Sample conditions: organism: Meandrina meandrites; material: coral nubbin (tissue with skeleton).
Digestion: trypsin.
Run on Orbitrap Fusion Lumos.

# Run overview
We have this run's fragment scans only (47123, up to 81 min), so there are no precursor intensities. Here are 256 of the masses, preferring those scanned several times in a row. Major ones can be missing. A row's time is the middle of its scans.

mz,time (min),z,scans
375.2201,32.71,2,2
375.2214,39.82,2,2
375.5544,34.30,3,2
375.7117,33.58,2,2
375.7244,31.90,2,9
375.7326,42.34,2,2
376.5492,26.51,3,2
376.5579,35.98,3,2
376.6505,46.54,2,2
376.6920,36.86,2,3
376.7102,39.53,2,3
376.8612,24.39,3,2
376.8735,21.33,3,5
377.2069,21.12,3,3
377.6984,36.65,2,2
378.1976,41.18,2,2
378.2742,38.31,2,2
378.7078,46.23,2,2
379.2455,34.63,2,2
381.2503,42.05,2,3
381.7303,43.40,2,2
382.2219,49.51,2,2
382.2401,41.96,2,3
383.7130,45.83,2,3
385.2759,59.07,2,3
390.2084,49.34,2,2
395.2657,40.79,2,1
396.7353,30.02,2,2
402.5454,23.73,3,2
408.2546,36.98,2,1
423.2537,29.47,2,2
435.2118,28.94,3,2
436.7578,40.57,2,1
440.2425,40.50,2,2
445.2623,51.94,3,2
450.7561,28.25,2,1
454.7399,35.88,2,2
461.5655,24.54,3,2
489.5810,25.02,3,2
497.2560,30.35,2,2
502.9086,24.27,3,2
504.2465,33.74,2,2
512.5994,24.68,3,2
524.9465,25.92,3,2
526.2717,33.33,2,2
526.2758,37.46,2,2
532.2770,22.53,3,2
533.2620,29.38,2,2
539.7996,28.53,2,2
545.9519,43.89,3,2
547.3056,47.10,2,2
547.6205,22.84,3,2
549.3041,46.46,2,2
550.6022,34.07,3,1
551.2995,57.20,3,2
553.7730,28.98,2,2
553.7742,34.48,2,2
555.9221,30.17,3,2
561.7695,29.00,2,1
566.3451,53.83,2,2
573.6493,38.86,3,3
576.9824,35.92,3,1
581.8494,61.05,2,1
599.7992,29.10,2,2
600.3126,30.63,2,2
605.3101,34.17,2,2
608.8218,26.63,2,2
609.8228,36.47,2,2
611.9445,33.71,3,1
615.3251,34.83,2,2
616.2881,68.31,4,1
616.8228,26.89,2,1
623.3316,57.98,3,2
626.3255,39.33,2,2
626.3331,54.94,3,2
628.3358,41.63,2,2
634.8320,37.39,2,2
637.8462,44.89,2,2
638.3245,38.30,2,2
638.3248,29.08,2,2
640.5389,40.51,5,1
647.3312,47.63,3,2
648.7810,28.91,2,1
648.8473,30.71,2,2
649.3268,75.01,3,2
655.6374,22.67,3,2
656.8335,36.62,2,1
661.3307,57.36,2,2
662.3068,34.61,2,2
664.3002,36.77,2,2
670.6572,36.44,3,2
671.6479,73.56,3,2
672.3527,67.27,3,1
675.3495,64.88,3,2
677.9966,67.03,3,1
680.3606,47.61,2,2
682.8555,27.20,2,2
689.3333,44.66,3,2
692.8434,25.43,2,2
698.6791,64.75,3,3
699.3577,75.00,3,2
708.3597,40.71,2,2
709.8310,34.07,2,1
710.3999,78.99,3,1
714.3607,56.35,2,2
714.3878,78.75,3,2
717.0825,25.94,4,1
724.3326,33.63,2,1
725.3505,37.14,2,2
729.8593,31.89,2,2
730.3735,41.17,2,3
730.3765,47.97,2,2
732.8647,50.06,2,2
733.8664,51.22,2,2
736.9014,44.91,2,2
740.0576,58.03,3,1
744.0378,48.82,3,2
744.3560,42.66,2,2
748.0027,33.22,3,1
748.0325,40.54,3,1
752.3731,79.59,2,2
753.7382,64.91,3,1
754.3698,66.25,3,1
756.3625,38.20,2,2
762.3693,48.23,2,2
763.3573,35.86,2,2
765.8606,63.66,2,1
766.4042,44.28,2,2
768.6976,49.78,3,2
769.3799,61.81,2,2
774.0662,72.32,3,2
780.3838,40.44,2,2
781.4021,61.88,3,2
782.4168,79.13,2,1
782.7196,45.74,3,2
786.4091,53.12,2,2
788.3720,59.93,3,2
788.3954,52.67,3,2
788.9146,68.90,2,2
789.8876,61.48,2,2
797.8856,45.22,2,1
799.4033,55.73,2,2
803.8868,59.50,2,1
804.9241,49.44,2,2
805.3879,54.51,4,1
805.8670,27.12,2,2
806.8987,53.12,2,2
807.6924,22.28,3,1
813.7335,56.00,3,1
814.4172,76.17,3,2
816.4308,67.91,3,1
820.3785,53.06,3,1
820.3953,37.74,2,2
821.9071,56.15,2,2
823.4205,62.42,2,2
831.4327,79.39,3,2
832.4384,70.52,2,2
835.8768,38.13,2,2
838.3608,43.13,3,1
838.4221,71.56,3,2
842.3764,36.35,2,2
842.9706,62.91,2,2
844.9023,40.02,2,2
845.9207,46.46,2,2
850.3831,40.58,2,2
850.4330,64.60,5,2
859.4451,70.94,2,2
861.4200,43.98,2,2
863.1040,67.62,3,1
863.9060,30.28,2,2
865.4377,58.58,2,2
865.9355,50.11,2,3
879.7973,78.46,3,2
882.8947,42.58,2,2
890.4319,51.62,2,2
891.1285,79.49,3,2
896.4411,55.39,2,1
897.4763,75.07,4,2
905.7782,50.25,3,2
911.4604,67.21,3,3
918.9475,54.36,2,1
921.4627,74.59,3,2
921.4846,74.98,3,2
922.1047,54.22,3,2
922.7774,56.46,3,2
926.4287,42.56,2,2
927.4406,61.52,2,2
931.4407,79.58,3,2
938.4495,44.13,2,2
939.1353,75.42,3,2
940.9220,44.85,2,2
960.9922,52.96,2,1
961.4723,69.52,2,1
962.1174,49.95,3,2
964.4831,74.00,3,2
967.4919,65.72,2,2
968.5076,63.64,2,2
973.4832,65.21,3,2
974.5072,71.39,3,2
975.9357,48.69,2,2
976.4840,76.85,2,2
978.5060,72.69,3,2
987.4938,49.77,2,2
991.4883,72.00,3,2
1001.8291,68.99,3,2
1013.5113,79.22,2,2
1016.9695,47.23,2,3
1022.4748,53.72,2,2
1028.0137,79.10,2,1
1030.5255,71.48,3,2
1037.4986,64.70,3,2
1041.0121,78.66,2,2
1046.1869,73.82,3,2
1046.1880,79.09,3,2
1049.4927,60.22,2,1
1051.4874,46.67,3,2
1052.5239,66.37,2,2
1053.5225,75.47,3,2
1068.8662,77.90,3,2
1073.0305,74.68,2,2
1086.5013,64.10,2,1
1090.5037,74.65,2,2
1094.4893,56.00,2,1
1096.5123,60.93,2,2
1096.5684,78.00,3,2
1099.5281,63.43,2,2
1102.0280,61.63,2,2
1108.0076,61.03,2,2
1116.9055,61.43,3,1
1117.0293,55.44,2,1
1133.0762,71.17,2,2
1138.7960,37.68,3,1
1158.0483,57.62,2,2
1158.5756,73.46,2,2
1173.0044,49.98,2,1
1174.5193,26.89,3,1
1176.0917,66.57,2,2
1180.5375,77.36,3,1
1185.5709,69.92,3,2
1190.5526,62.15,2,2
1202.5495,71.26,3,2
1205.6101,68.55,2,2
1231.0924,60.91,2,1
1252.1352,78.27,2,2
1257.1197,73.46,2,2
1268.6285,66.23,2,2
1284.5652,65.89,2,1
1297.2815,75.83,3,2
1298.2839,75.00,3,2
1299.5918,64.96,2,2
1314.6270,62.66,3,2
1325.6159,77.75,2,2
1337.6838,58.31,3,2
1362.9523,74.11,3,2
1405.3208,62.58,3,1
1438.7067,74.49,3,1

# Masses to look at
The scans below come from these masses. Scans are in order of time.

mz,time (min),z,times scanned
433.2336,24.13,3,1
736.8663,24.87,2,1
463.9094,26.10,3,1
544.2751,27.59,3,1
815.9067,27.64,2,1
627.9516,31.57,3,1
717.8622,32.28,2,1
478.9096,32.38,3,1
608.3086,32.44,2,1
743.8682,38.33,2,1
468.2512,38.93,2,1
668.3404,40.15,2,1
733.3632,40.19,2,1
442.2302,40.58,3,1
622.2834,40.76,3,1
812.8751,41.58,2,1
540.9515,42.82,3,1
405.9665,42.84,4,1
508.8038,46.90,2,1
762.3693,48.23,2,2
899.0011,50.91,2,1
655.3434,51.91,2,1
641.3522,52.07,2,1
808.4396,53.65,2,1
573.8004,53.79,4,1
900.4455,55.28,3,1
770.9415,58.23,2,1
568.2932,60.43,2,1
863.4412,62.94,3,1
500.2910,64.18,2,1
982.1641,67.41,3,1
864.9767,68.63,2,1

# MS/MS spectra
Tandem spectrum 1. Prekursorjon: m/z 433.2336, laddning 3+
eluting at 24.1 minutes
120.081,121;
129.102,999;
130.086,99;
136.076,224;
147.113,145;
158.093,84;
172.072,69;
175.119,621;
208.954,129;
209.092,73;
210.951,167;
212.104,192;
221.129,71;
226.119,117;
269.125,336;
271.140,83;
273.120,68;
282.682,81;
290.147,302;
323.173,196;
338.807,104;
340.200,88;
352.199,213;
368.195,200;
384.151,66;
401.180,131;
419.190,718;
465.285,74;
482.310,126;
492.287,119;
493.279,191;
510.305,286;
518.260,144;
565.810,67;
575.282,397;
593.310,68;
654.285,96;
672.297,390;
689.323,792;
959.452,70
Candidates, best first:
1. KIPNGVNGVEDR | almost certain, 99%
Interpreted peaks:
mz,ion
689.323,y6
419.190,y3
175.119,y1
575.282,y5
672.297,y6-NH3
269.125,internal PNG
290.147,y2
510.305,b5
368.195,internal PNGV
212.104,internal PN
493.279,b5-NH3
518.260,y4
401.180,y3-H2O
482.310,a5
158.093,y1-NH3
271.140,internal NGV
959.452,y9
172.072,internal NG
273.120,y2-NH3

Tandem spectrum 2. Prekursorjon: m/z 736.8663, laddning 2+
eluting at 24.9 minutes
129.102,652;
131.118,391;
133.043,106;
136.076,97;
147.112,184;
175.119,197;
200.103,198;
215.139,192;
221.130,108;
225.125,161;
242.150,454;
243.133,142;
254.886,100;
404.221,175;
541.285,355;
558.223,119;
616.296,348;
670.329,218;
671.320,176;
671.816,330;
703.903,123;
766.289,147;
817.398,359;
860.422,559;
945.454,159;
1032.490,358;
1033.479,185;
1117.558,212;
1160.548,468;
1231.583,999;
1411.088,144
Candidates, best first:
1. LQAGASQFEHSAAR | almost certain, 99%
Interpreted peaks:
mz,ion
1231.583,y12
1160.548,y11
242.150,b2
817.398,y7
1032.490,y9
541.285,y5
616.296,y12++
671.816,y13-NH3++
670.329,y6
200.103,internal QA
175.119,y1
671.320,y13-H2O++
225.125,b2-NH3
945.454,y8

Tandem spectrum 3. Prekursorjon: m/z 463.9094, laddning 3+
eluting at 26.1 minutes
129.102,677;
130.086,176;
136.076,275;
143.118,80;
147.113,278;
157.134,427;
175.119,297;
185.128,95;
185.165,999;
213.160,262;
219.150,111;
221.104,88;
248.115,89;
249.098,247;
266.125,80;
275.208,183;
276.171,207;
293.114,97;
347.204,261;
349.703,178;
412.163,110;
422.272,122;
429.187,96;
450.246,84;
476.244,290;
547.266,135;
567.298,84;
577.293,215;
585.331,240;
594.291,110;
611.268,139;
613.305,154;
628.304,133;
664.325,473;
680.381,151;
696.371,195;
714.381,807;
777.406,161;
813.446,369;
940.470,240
Candidates, best first:
1. AIQHYISTETAR | almost certain, 99%
Interpreted peaks:
mz,ion
664.325,y6
157.134,a2
175.119,y1
476.244,y4
136.076,Imm-Y
347.204,y3
940.470,y8
577.293,y5
777.406,y7
613.305,b5
594.291,y10-H2O++
429.187,internal QHY
185.128,b2
450.246,b4

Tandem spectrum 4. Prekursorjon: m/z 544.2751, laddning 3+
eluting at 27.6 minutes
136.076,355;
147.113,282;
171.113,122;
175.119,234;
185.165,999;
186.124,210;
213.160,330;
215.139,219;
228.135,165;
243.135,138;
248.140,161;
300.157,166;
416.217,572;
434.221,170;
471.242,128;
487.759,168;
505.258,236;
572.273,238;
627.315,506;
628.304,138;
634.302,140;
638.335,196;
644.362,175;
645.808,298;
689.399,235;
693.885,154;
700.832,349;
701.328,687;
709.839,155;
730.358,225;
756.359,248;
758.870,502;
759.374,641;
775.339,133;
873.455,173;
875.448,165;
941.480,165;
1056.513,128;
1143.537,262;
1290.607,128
Candidates, best first:
1. IVQFSDGKEPNPGDK | almost certain, 99%
Interpreted peaks:
mz,ion
185.165,a2
701.328,y13-NH3++
759.374,y14++
416.217,y4
627.315,y6
700.832,y13-H2O++
213.160,b2
645.808,y12++
147.113,y1
1143.537,y11
756.359,y7
572.273,y11++
186.124,internal GK
434.221,y8-NH3++
941.480,y9
228.135,internal VQ
709.839,y13++
1290.607,y12
471.242,y9++
1056.513,y10

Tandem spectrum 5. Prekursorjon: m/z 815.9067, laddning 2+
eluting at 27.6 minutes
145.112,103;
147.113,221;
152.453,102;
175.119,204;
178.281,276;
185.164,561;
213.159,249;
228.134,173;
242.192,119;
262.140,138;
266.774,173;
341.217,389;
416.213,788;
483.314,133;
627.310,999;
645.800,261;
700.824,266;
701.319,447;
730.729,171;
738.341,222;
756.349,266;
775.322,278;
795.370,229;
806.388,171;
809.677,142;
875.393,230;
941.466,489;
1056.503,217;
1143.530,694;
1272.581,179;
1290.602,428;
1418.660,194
Same neutral mass as scan 4, in a different charge state and at about the same time. The peaks in common include scan 4's y4, y6, y7, y9, y10, y11, y12 and y12++.
Candidates, best first:
1. IVQFSDGKEPNPGDK | almost certain, 99%
Interpreted peaks:
mz,ion
627.310,y6
416.213,y4
1143.530,y11
185.164,a2
941.466,y9
701.319,y13-NH3++
1290.602,y12
341.217,b3
700.824,y13-H2O++
756.349,y7
645.800,y12++
213.159,b2
738.341,y7-H2O
147.113,y1
1056.503,y10
1418.660,y13
1272.581,y12-H2O
228.134,internal VQ
262.140,y2

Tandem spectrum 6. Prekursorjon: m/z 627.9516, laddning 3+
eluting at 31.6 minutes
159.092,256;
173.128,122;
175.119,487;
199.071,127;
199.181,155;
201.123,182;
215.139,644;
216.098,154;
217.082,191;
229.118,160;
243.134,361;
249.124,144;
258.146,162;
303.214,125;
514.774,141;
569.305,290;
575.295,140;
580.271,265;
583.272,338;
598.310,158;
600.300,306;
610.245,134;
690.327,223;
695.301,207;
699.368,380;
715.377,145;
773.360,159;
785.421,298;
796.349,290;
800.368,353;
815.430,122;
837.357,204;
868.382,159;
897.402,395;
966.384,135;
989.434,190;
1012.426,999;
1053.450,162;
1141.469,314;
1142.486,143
Candidates, best first:
1. KLEDNVESEM(ox)DNWQK at M+1 | almost certain, 99%
Interpreted peaks:
mz,ion
699.368,b6
583.272,b5-NH3
600.300,b5
159.092,Imm-W
690.327,y5
837.357,y6
989.434,y8-CH4SO
258.146,y2-NH3
773.360,y6-CH4SO
575.295,y4

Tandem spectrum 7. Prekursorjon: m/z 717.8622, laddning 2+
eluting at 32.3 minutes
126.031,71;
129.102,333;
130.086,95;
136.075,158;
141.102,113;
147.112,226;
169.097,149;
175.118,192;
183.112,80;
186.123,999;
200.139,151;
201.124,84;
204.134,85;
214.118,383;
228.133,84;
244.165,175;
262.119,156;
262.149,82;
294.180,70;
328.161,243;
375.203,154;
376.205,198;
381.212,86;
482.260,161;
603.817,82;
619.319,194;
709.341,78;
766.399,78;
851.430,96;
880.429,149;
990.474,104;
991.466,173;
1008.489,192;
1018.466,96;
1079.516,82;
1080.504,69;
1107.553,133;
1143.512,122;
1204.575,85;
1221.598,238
Candidates, best first:
1. NVNVQNFHTSFK | almost certain, 99%
Interpreted peaks:
mz,ion
186.123,a2
214.118,b2
129.102,y1-H2O
328.161,b3
1221.598,y10
147.112,y1
619.319,y5
1008.489,y8
991.466,y8-NH3
482.260,y4
262.119,internal NF
200.139,internal VQ-CO
880.429,y7
1107.553,y9
990.474,y8-H2O
130.086,y1-NH3
381.212,y3
1204.575,y10-NH3
228.133,internal VQ
709.341,prec-NH3++
294.180,y2

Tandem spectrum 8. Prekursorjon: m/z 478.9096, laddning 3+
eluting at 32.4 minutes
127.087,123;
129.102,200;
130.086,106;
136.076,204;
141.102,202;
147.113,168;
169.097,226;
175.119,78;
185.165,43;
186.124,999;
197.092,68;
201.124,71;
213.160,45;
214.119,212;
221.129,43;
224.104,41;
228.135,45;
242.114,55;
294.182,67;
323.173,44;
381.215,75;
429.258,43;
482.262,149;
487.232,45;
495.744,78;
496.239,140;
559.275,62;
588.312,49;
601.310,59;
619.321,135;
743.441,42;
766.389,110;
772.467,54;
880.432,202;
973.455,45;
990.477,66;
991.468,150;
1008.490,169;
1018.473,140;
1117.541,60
Same neutral mass as scan 7, at another charge and at about the same time. Recurring here: that scan's b2, y1, y2, y3, y4, y5, y7 and y8.
Candidates, best first:
1. NVNVQNFHTSFK | almost certain, 99%
Interpreted peaks:
mz,ion
186.124,a2
214.119,b2
880.432,y7
129.102,y1-H2O
1008.490,y8
147.113,y1
991.468,y8-NH3
482.262,y4
496.239,y8-NH3++
619.321,y5
766.389,y6
130.086,y1-NH3
495.744,y8-H2O++
381.215,y3
197.092,b2-NH3
294.182,y2
990.477,y8-H2O
601.310,y5-H2O
228.135,internal VQ

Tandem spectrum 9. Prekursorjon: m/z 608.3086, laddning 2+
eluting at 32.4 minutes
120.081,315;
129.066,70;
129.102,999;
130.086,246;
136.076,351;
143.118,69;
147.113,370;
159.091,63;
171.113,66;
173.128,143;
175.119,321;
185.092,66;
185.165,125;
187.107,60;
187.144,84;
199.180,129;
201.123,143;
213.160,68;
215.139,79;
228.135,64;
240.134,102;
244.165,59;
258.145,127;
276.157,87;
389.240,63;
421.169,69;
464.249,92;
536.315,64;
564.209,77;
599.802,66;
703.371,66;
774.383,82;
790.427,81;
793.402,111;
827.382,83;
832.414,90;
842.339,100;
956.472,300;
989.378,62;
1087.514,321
Candidates, best first:
1. KMYEQFLEK | almost certain, 99%
Interpreted peaks:
mz,ion
129.102,y1-H2O
147.113,y1
136.076,Imm-Y
1087.514,y8
120.081,Imm-F
956.472,y7
130.086,y1-NH3
258.145,y2-H2O
793.402,y6
276.157,y2
827.382,b6
421.169,internal YEQ
599.802,prec-NH3++
536.315,y4
389.240,y3

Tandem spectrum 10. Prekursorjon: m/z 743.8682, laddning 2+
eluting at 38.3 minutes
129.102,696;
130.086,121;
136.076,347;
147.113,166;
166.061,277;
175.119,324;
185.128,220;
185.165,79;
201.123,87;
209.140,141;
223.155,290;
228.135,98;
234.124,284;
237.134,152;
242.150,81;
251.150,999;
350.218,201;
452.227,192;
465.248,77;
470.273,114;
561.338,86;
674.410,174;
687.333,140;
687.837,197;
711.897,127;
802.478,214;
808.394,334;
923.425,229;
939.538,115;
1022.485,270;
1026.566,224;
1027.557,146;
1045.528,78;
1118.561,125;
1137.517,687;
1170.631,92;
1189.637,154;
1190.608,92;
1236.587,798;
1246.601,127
Candidates, best first:
1. LHVDVDLQDNYR | almost certain, 99%
Interpreted peaks:
mz,ion
251.150,b2
1236.587,y10
1137.517,y9
136.076,Imm-Y
808.394,y6
175.119,y1
223.155,a2
1022.485,y8
923.425,y7
350.218,b3
687.837,y11++ 13C
452.227,y3
237.134,internal HV
209.140,internal HV-CO
687.333,y11++
242.150,internal LQ
465.248,b4

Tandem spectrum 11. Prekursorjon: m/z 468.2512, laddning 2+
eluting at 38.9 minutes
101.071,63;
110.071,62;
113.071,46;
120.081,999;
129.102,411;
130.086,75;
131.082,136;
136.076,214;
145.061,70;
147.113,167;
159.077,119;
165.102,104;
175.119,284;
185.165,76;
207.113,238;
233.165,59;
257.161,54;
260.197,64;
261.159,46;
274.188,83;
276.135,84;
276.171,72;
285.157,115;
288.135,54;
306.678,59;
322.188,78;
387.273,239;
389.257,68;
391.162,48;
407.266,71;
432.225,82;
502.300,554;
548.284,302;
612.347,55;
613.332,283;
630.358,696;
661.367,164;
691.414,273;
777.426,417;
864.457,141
Candidates, best first:
1. ASFQDLVR | almost certain, 99%
Interpreted peaks:
mz,ion
120.081,Imm-F
630.358,y5
502.300,y4
777.426,y6
175.119,y1
613.332,y5-NH3
387.273,y3
864.457,y7
131.082,a2
159.077,b2
276.135,internal FQ
274.188,y2
101.071,Imm-Q
306.678,y5-H2O++
612.347,y5-H2O
288.135,b3-H2O
257.161,y2-NH3
391.162,internal FQD

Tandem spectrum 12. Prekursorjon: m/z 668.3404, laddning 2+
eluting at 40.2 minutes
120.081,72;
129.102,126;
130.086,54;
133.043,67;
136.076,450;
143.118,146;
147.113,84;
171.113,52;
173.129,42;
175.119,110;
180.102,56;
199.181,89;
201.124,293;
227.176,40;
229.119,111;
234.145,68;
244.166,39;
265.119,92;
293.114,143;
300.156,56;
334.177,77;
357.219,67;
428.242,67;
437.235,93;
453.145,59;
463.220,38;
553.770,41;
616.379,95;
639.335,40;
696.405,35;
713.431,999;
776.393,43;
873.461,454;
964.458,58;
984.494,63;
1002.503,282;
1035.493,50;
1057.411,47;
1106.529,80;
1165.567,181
Candidates, best first:
1. GIYEC(cam)PGGTILR | almost certain, 99%
Interpreted peaks:
mz,ion
713.431,y7
873.461,y8
136.076,Imm-Y
1002.503,y9
1165.567,y10
143.118,a2
293.114,internal YE
175.119,y1
616.379,y6
437.235,y8++
265.119,internal YE-CO
199.181,internal IL-CO
334.177,b3
133.043,Imm-C(cam)
357.219,y7++
984.494,y9-H2O
453.145,internal YEC(cam)
171.113,b2
227.176,internal IL
463.220,b4
696.405,y7-NH3

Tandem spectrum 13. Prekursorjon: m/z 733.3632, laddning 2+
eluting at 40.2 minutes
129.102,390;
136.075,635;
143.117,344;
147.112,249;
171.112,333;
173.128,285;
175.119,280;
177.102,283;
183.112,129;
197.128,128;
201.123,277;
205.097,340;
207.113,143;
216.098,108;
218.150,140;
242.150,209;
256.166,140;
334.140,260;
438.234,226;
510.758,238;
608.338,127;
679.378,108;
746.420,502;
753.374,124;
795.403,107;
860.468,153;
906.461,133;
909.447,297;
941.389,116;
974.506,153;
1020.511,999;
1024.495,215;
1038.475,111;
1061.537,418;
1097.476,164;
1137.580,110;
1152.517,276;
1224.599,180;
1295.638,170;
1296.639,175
Candidates, best first:
1. LSINEDN(deam)AGIGYAK | highly likely, 90%
Interpreted peaks:
mz,ion
136.075,Imm-Y
129.102,y1-H2O
173.128,a2
201.123,b2
1152.517,y11
147.112,y1
438.234,y4
242.150,internal AGI
218.150,y2
183.112,b2-H2O
608.338,y6
1038.475,y10
679.378,y7

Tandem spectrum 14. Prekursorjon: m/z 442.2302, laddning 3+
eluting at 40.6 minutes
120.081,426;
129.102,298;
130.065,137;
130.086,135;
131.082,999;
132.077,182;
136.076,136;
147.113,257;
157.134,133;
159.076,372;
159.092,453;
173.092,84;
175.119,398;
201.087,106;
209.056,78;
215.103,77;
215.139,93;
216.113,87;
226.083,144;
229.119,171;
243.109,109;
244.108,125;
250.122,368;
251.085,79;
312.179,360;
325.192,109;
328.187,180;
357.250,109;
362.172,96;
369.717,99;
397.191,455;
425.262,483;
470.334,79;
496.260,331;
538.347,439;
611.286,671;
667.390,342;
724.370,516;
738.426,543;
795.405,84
Candidates, best first:
1. NQTGWAELLHR | almost certain, 99%
Interpreted peaks:
mz,ion
738.426,y6
425.262,y3
159.092,Imm-W
538.347,y4
175.119,y1
312.179,y2
667.390,y5
226.083,b2-NH3
243.109,b2
325.192,y5-H2O++
369.717,y6++

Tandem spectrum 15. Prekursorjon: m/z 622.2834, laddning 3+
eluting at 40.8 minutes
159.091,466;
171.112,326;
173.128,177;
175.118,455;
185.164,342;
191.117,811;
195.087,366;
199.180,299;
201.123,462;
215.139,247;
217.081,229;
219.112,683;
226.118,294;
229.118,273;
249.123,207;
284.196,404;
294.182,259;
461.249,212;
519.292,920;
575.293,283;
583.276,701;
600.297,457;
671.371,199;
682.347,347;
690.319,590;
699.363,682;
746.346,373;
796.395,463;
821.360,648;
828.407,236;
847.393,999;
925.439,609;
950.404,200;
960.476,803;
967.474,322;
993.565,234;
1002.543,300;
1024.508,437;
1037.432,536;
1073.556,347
Candidates, best first:
1. KLEDNVESEMDNWQK | almost certain, 99%
Interpreted peaks:
mz,ion
583.276,b5-NH3
699.363,b6
821.360,y6
690.319,y5
1037.432,y8
159.091,Imm-W
600.297,b5
575.293,y4
828.407,b7
461.249,y3
950.404,y7
671.371,a6

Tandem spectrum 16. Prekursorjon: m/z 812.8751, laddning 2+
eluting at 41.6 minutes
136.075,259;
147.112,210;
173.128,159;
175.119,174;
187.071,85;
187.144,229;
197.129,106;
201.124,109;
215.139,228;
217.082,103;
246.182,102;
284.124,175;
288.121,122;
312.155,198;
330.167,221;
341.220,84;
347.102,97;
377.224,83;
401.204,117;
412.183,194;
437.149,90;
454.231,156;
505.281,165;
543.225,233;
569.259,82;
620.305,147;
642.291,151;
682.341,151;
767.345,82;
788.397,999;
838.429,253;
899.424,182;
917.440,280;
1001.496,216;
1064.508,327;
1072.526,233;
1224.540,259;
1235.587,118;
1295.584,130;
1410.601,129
Candidates, best first:
1. GSGSTYAYGVLDSGYK | almost certain, 99%
Interpreted peaks:
mz,ion
136.075,Imm-Y
838.429,y8
1072.526,y10
1001.496,y9
147.112,y1
454.231,y4
682.341,y6
1235.587,y11
569.259,y5

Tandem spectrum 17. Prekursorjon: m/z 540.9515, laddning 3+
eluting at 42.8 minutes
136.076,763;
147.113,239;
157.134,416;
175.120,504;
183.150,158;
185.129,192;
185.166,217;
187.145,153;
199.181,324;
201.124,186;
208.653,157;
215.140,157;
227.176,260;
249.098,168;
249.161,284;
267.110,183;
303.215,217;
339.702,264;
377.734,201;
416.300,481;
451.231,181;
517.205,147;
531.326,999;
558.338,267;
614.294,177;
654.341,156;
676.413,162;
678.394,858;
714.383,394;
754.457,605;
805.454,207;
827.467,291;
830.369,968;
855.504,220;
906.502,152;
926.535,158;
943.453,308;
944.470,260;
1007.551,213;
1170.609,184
Candidates, best first:
1. ALEHYTDIFDIKR | almost certain, 99%
Interpreted peaks:
mz,ion
531.326,y4
830.369,b7
678.394,y5
136.076,Imm-Y
175.120,y1
416.300,y3
157.134,a2
943.453,b8
339.702,y5++
303.215,y2
1007.551,y8
185.129,b2
1170.609,y9
267.110,internal EH
451.231,b4
614.294,b5
249.098,internal EH-H2O
208.653,y3++
654.341,y10++
906.502,y7
517.205,internal HYTD

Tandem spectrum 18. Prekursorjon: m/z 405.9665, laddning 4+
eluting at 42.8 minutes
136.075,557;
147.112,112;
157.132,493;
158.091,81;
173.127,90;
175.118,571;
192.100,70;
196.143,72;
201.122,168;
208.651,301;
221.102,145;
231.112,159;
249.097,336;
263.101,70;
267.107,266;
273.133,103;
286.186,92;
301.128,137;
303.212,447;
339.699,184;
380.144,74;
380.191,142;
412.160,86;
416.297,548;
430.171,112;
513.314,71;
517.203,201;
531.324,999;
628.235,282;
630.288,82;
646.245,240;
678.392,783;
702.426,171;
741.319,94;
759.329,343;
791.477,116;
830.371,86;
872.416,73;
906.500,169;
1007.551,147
The same neutral mass as scan 17, at another charge and at about the same time. Shared peaks include that scan's y2, y3, y3++, y4, y5, y5++, y7 and y8.
Candidates, best first:
1. ALEHYTDIFDIKR | almost certain, 99%
Interpreted peaks:
mz,ion
531.324,y4
678.392,y5
175.118,y1
136.075,Imm-Y
416.297,y3
157.132,a2
303.212,y2
249.097,internal EH-H2O
208.651,y3++
267.107,internal EH
517.203,internal HYTD
339.699,y5++
906.500,y7
1007.551,y8
380.191,internal LEH
301.128,internal HY
791.477,y6
430.171,internal EHY
273.133,internal HY-CO
286.186,y2-NH3
412.160,internal EHY-H2O
830.371,b7
158.091,y1-NH3
380.144,internal YTD
513.314,y4-H2O
263.101,internal FD

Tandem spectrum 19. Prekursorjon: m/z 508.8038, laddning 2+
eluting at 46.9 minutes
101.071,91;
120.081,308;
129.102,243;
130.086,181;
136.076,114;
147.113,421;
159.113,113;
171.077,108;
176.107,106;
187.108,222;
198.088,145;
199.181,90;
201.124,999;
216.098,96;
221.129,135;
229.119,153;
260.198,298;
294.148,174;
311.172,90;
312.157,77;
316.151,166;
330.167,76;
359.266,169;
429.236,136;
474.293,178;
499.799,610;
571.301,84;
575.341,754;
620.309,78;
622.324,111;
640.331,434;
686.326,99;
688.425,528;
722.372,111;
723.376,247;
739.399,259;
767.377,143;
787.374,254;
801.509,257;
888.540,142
Candidates, best first:
1. QSLLTDVLK | almost certain, 99%
Interpreted peaks:
mz,ion
201.124,internal SL
575.341,y5
499.799,prec-H2O++
688.425,y6
640.331,b6-H2O
147.113,y1
260.198,y2
739.399,b7-H2O
801.509,y7
129.102,y1-H2O
130.086,y1-NH3
474.293,y4
359.266,y3
316.151,internal TDV
198.088,b2-H2O
888.540,y8
429.236,internal LTDV
216.098,b2
101.071,a1
311.172,b3-H2O
312.157,b3-NH3
330.167,internal LTD

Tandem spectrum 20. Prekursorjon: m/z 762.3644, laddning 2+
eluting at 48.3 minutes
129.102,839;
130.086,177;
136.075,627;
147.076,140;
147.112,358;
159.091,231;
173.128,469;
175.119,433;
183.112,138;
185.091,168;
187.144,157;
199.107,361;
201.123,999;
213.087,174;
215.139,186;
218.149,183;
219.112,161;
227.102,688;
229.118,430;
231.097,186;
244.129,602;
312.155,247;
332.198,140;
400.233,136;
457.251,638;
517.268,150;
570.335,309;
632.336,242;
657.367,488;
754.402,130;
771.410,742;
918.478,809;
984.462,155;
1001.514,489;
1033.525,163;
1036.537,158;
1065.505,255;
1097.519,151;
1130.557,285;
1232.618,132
Candidates, best first:
1. DLTEM(ox)FNSLGRPQ | almost certain, 99%
Interpreted peaks:
mz,ion
201.123,a2
918.478,y8
771.410,y7
227.102,y2-NH3
457.251,y4
244.129,y2
1001.514,y9-CH4SO
657.367,y6
229.118,b2
570.335,y5
1130.557,y10-CH4SO
1065.505,y9
312.155,b3-H2O
231.097,internal TE
215.139,internal LT
213.087,internal TE-H2O
187.144,internal LT-CO
147.076,y1
400.233,y3

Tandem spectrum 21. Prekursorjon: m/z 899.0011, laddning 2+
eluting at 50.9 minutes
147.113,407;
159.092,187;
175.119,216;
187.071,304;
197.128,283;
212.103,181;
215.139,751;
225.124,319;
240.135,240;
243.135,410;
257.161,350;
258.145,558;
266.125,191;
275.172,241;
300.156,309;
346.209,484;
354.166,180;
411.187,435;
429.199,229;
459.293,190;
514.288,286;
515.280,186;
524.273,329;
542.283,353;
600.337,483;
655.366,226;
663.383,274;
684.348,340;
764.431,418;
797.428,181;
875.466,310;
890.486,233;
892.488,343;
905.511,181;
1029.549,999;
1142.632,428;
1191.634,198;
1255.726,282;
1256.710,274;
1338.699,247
Candidates, best first:
1. ELEGLLIHQTGFLAQK | almost certain, 99%
Interpreted peaks:
mz,ion
1029.549,y9
215.139,a2
258.145,y2-NH3
346.209,y3
411.187,b4-H2O
1142.632,y10
764.431,y7
243.135,b2
147.113,y1
542.283,b5
257.161,y2-H2O
892.488,y8
524.273,b5-H2O
225.124,b2-H2O
875.466,y8-NH3
300.156,internal LEG
187.071,internal EG
514.288,a5
1255.726,y11
663.383,y6
1338.699,b12
275.172,y2
890.486,prec-NH3++
429.199,b4
655.366,b6
1191.634,b11
266.125,internal HQ
459.293,y4
515.280,y9++
905.511,b8
354.166,b3-H2O

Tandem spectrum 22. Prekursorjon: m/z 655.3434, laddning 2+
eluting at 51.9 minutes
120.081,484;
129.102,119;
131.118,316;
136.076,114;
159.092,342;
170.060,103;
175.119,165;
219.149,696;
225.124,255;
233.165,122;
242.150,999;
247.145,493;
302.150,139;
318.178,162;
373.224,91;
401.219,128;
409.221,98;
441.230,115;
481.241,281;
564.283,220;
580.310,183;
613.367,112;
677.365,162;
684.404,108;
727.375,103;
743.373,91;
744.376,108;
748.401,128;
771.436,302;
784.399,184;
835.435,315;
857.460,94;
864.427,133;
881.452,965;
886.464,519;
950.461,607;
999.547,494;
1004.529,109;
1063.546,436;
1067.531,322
Candidates, best first:
1. VFIDSAIEM(ox)LR | almost certain, 99%
Interpreted peaks:
mz,ion
219.149,a2
950.461,y8
886.464,y8-CH4SO
999.547,y9-CH4SO
247.145,b2
120.081,Imm-F
1063.546,y9
835.435,y7
771.436,y7-CH4SO
564.283,y4
175.119,y1
677.365,y5
748.401,y6
613.367,y5-CH4SO
684.404,y6-CH4SO

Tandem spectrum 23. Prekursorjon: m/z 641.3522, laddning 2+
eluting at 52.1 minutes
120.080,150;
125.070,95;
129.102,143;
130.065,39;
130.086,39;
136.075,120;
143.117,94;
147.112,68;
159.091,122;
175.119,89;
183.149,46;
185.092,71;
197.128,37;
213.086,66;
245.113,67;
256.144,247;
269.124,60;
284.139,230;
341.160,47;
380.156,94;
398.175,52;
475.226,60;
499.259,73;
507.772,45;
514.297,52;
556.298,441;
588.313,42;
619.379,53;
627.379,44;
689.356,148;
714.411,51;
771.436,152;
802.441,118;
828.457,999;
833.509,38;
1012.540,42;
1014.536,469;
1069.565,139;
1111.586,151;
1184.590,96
Candidates, best first:
1. GIPWGGSLLRPE | almost certain, 99%
Interpreted peaks:
mz,ion
828.457,y8
1014.536,y9
556.298,y10++
256.144,internal PW-CO
284.139,internal PW
771.436,y7
1111.586,y10
159.091,Imm-W
143.117,a2
499.259,y9-NH3++
245.113,y2
514.297,y4
714.411,y6
341.160,internal PWG
507.772,y9++
627.379,y5

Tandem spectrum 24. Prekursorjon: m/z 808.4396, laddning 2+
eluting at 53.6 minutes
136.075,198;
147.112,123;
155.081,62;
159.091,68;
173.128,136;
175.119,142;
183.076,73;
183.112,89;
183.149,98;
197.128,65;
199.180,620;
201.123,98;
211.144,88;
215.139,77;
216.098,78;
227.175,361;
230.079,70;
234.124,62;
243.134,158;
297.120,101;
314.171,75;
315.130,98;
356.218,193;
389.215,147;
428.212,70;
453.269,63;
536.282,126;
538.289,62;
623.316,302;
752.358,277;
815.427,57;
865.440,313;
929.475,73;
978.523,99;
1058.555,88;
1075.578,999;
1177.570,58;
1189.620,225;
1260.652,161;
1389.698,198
Candidates, best first:
1. IIEANPLLESFGNAK | almost certain, 99%
Interpreted peaks:
mz,ion
1075.578,y10
199.180,a2
227.175,b2
865.440,y8
623.316,y6
752.358,y7
1189.620,y11
1389.698,y13
356.218,b3
1260.652,y12
243.134,internal IE
389.215,y4
536.282,y5
147.112,y1
297.120,internal EAN-H2O
978.523,y9
201.123,y2-NH3
183.149,internal PL-CO
315.130,internal EAN
211.144,internal PL
1058.555,y10-NH3
215.139,internal IE-CO
314.171,internal IEA
428.212,internal IEAN
453.269,internal PLLE
538.289,y10++

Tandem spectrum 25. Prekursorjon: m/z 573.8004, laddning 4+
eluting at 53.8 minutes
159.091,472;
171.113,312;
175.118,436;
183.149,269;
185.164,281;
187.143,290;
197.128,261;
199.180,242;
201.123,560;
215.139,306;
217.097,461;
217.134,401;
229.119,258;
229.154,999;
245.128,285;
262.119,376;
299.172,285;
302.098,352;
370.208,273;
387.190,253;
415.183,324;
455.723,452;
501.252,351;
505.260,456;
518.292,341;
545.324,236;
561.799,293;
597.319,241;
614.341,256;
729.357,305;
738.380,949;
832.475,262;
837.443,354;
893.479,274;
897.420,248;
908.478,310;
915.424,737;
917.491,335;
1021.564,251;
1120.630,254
Candidates, best first:
1. FNPFEITNHAVLAVGYGADKK at M+1 | more likely than not, 80%
2. FNPFEITN(deam)HAVLAVGYGADKK | less likely, 5%
Deamidation and a 13C precursor both add about 1 Da.
Interpreted peaks (first sequence):
mz,ion
738.380,y7
262.119,b2
837.443,y8
518.292,y5
908.478,y9
893.479,y17++
1120.630,y11
1021.564,y10

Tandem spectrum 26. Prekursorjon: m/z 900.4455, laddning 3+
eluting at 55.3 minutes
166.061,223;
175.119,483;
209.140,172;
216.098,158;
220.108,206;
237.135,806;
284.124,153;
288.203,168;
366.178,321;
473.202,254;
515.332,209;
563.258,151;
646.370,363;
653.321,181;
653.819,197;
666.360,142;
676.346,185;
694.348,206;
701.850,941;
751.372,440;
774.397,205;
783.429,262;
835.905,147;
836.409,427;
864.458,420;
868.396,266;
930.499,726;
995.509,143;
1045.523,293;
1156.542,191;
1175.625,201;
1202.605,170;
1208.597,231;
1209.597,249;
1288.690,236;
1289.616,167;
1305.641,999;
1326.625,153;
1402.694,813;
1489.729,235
Candidates, best first:
1. LHENTIGVMTNSPPYDFHMLNLR | almost certain, 99%
Interpreted peaks:
mz,ion
1305.641,y10
701.850,y11++
1402.694,y11
930.499,y7
175.119,y1
864.458,b8
646.370,y5
1045.523,y8
783.429,y6
473.202,internal PPYD
1209.597,y9 13C
1489.729,y12
1208.597,y9
515.332,y4
653.819,y10++ 13C
653.321,y10++
288.203,y2
216.098,internal NT

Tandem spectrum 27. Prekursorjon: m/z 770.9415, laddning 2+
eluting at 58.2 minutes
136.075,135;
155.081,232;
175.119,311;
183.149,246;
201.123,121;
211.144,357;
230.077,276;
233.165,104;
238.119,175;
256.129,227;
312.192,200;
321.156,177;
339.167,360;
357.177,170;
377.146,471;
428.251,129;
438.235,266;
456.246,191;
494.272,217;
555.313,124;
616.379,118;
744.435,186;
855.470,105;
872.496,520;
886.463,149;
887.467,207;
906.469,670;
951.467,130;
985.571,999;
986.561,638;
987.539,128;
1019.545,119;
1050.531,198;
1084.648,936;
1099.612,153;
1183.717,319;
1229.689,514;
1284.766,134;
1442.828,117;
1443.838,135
Candidates, best first:
1. PLTPLLPSIDGVYR | almost certain, 99%
Interpreted peaks:
mz,ion
906.469,y8
1229.689,y11
211.144,b2
175.119,y1
183.149,a2
494.272,y4
312.192,b3
321.156,y2-NH3
136.075,Imm-Y
1019.545,y9

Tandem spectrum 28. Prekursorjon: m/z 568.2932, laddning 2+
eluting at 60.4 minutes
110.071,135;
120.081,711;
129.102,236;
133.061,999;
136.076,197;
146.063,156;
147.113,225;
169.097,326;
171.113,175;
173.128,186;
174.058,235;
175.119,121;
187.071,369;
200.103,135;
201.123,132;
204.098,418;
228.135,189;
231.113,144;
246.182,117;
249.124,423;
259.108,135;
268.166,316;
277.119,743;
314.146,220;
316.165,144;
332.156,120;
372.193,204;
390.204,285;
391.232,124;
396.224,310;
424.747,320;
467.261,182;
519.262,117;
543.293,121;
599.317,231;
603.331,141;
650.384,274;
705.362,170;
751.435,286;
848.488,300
Candidates, best first:
1. EFIFPAVQAN | almost certain, 99%
Interpreted peaks:
mz,ion
133.061,y1
277.119,b2
120.081,Imm-F
249.124,a2
204.098,y2
187.071,y2-NH3
169.097,internal PA
268.166,internal PAV
396.224,internal PAVQ
390.204,b3
599.317,y6
314.146,y3-H2O
372.193,b3-H2O
228.135,internal VQ
467.261,internal PAVQA
171.113,internal AV
705.362,b6
316.165,internal FPA
259.108,b2-H2O
200.103,internal QA
332.156,y3
519.262,b4-H2O

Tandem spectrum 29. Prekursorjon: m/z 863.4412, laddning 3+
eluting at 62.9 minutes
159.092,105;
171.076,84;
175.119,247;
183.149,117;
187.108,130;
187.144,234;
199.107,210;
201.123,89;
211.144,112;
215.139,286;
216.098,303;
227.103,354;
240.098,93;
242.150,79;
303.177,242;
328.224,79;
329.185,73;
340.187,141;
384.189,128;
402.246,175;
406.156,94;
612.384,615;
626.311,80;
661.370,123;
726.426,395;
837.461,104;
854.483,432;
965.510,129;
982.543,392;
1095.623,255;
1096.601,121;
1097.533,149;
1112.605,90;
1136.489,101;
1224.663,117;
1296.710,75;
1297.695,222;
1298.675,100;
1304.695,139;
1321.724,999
Candidates, best first:
1. SGSLSVEEFMSLPELQQNPLVQR | highly likely, 90%
Interpreted peaks:
mz,ion
1321.724,y11
612.384,y5
854.483,y7
726.426,y6
982.543,y8
227.103,internal PE
1095.623,y9
175.119,y1
303.177,y2
199.107,internal PE-CO
402.246,y3
340.187,internal LPE
1304.695,y11-NH3
187.108,internal SV
965.510,y8-NH3
661.370,y11++
1224.663,y10
183.149,internal LP-CO
211.144,internal LP
837.461,y7-NH3
1136.489,b11-H2O
201.123,internal SL
242.150,internal LQ

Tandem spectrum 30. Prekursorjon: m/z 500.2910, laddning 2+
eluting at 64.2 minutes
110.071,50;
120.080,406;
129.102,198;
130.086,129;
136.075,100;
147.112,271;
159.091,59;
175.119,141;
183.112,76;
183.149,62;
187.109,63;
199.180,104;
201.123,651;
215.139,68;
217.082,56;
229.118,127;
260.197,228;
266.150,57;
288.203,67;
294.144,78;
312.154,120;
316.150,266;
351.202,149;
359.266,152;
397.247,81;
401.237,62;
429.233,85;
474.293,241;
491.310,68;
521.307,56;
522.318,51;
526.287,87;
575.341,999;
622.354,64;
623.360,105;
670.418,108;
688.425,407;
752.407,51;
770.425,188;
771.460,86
Against scan 19, the neutral mass is about 17.03 Da lighter. Recurring here: that scan's y1, y2, y3, y4, y5 and y6.
Candidates, best first:
1. (pyro)-QSLLTDVLK | almost certain, 99%
Interpreted peaks:
mz,ion
575.341,y5
201.123,internal SL
688.425,y6
147.112,y1
316.150,internal TDV
474.293,y4
260.197,y2
129.102,y1-H2O
359.266,y3
130.086,y1-NH3
312.154,b3
670.418,y6-H2O
526.287,b5
429.233,internal LTDV
294.144,b3-H2O
183.112,internal SL-H2O
215.139,internal LT
217.082,internal TD

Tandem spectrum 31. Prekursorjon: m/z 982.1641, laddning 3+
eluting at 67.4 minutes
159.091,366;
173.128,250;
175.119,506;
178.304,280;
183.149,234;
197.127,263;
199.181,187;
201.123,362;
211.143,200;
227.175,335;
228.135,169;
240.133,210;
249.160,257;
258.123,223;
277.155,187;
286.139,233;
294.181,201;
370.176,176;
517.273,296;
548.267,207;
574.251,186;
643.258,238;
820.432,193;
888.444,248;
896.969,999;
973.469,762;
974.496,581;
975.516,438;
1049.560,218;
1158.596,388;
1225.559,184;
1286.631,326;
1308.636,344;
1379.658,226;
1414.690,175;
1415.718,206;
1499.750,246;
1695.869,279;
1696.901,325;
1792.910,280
Candidates, best first:
1. EGVAWVTFDFPPVNVQGKPMLDDLNR | highly likely, 90%
Interpreted peaks:
mz,ion
896.969,y16++
973.469,y8
175.119,y1
1158.596,y10
159.091,Imm-W
201.123,internal VT
1286.631,y11
517.273,y4
1792.910,y16
1695.869,y15
197.127,internal PV
173.128,internal VT-CO
888.444,y16-NH3++
1499.750,y13
286.139,b3
258.123,internal AW
294.181,internal PPV
228.135,internal VQ

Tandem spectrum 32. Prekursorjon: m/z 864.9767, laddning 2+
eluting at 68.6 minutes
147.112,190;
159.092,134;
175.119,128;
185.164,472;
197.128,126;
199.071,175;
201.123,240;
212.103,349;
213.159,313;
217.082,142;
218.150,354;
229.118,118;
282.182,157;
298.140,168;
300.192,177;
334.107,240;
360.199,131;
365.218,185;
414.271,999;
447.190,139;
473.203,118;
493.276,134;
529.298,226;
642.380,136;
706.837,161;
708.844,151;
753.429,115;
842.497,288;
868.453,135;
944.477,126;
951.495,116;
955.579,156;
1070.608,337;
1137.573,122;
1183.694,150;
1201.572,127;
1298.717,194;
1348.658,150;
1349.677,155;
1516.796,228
Candidates, best first:
1. VLSMDIDLSLLDPVAK | almost certain, 99%
Interpreted peaks:
mz,ion
414.271,y4
185.164,a2
218.150,y2
1070.608,y10
213.159,b2
842.497,y8
201.123,y2-NH3
334.107,internal SMD
1516.796,y14
529.298,y5
1298.717,y12
147.112,y1
300.192,b3
282.182,b3-H2O
955.579,y9
1183.694,y11
447.190,internal LSMD
642.380,y6
197.128,internal PV
229.118,internal DI

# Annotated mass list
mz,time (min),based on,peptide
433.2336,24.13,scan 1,KIPNGVNGVEDR
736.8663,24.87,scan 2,LQAGASQFEHSAAR
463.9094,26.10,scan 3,AIQHYISTETAR
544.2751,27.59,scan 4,IVQFSDGKEPNPGDK
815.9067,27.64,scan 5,IVQFSDGKEPNPGDK
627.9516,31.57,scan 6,KLEDNVESEM(ox)DNWQK at M+1
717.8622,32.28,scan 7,NVNVQNFHTSFK
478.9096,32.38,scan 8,NVNVQNFHTSFK
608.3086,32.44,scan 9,KMYEQFLEK
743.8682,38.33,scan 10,LHVDVDLQDNYR
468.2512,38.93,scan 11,ASFQDLVR
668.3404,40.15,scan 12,GIYEC(cam)PGGTILR
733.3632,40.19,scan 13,LSINEDN(deam)AGIGYAK
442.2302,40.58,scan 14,NQTGWAELLHR
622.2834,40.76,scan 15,KLEDNVESEMDNWQK
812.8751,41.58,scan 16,GSGSTYAYGVLDSGYK
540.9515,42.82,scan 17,ALEHYTDIFDIKR
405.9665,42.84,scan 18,ALEHYTDIFDIKR
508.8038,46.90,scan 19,QSLLTDVLK
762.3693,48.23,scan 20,DLTEM(ox)FNSLGRPQ
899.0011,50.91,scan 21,ELEGLLIHQTGFLAQK
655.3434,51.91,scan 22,VFIDSAIEM(ox)LR
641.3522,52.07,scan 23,GIPWGGSLLRPE
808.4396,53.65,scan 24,IIEANPLLESFGNAK
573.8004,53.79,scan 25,FNPFEITNHAVLAVGYGADKK at M+1 (uncertain)
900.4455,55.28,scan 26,LHENTIGVMTNSPPYDFHMLNLR
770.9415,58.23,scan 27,PLTPLLPSIDGVYR
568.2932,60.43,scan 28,EFIFPAVQAN
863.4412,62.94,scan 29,SGSLSVEEFMSLPELQQNPLVQR
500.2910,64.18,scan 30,(pyro)-QSLLTDVLK
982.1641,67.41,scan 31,EGVAWVTFDFPPVNVQGKPMLDDLNR
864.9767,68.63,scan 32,VLSMDIDLSLLDPVAK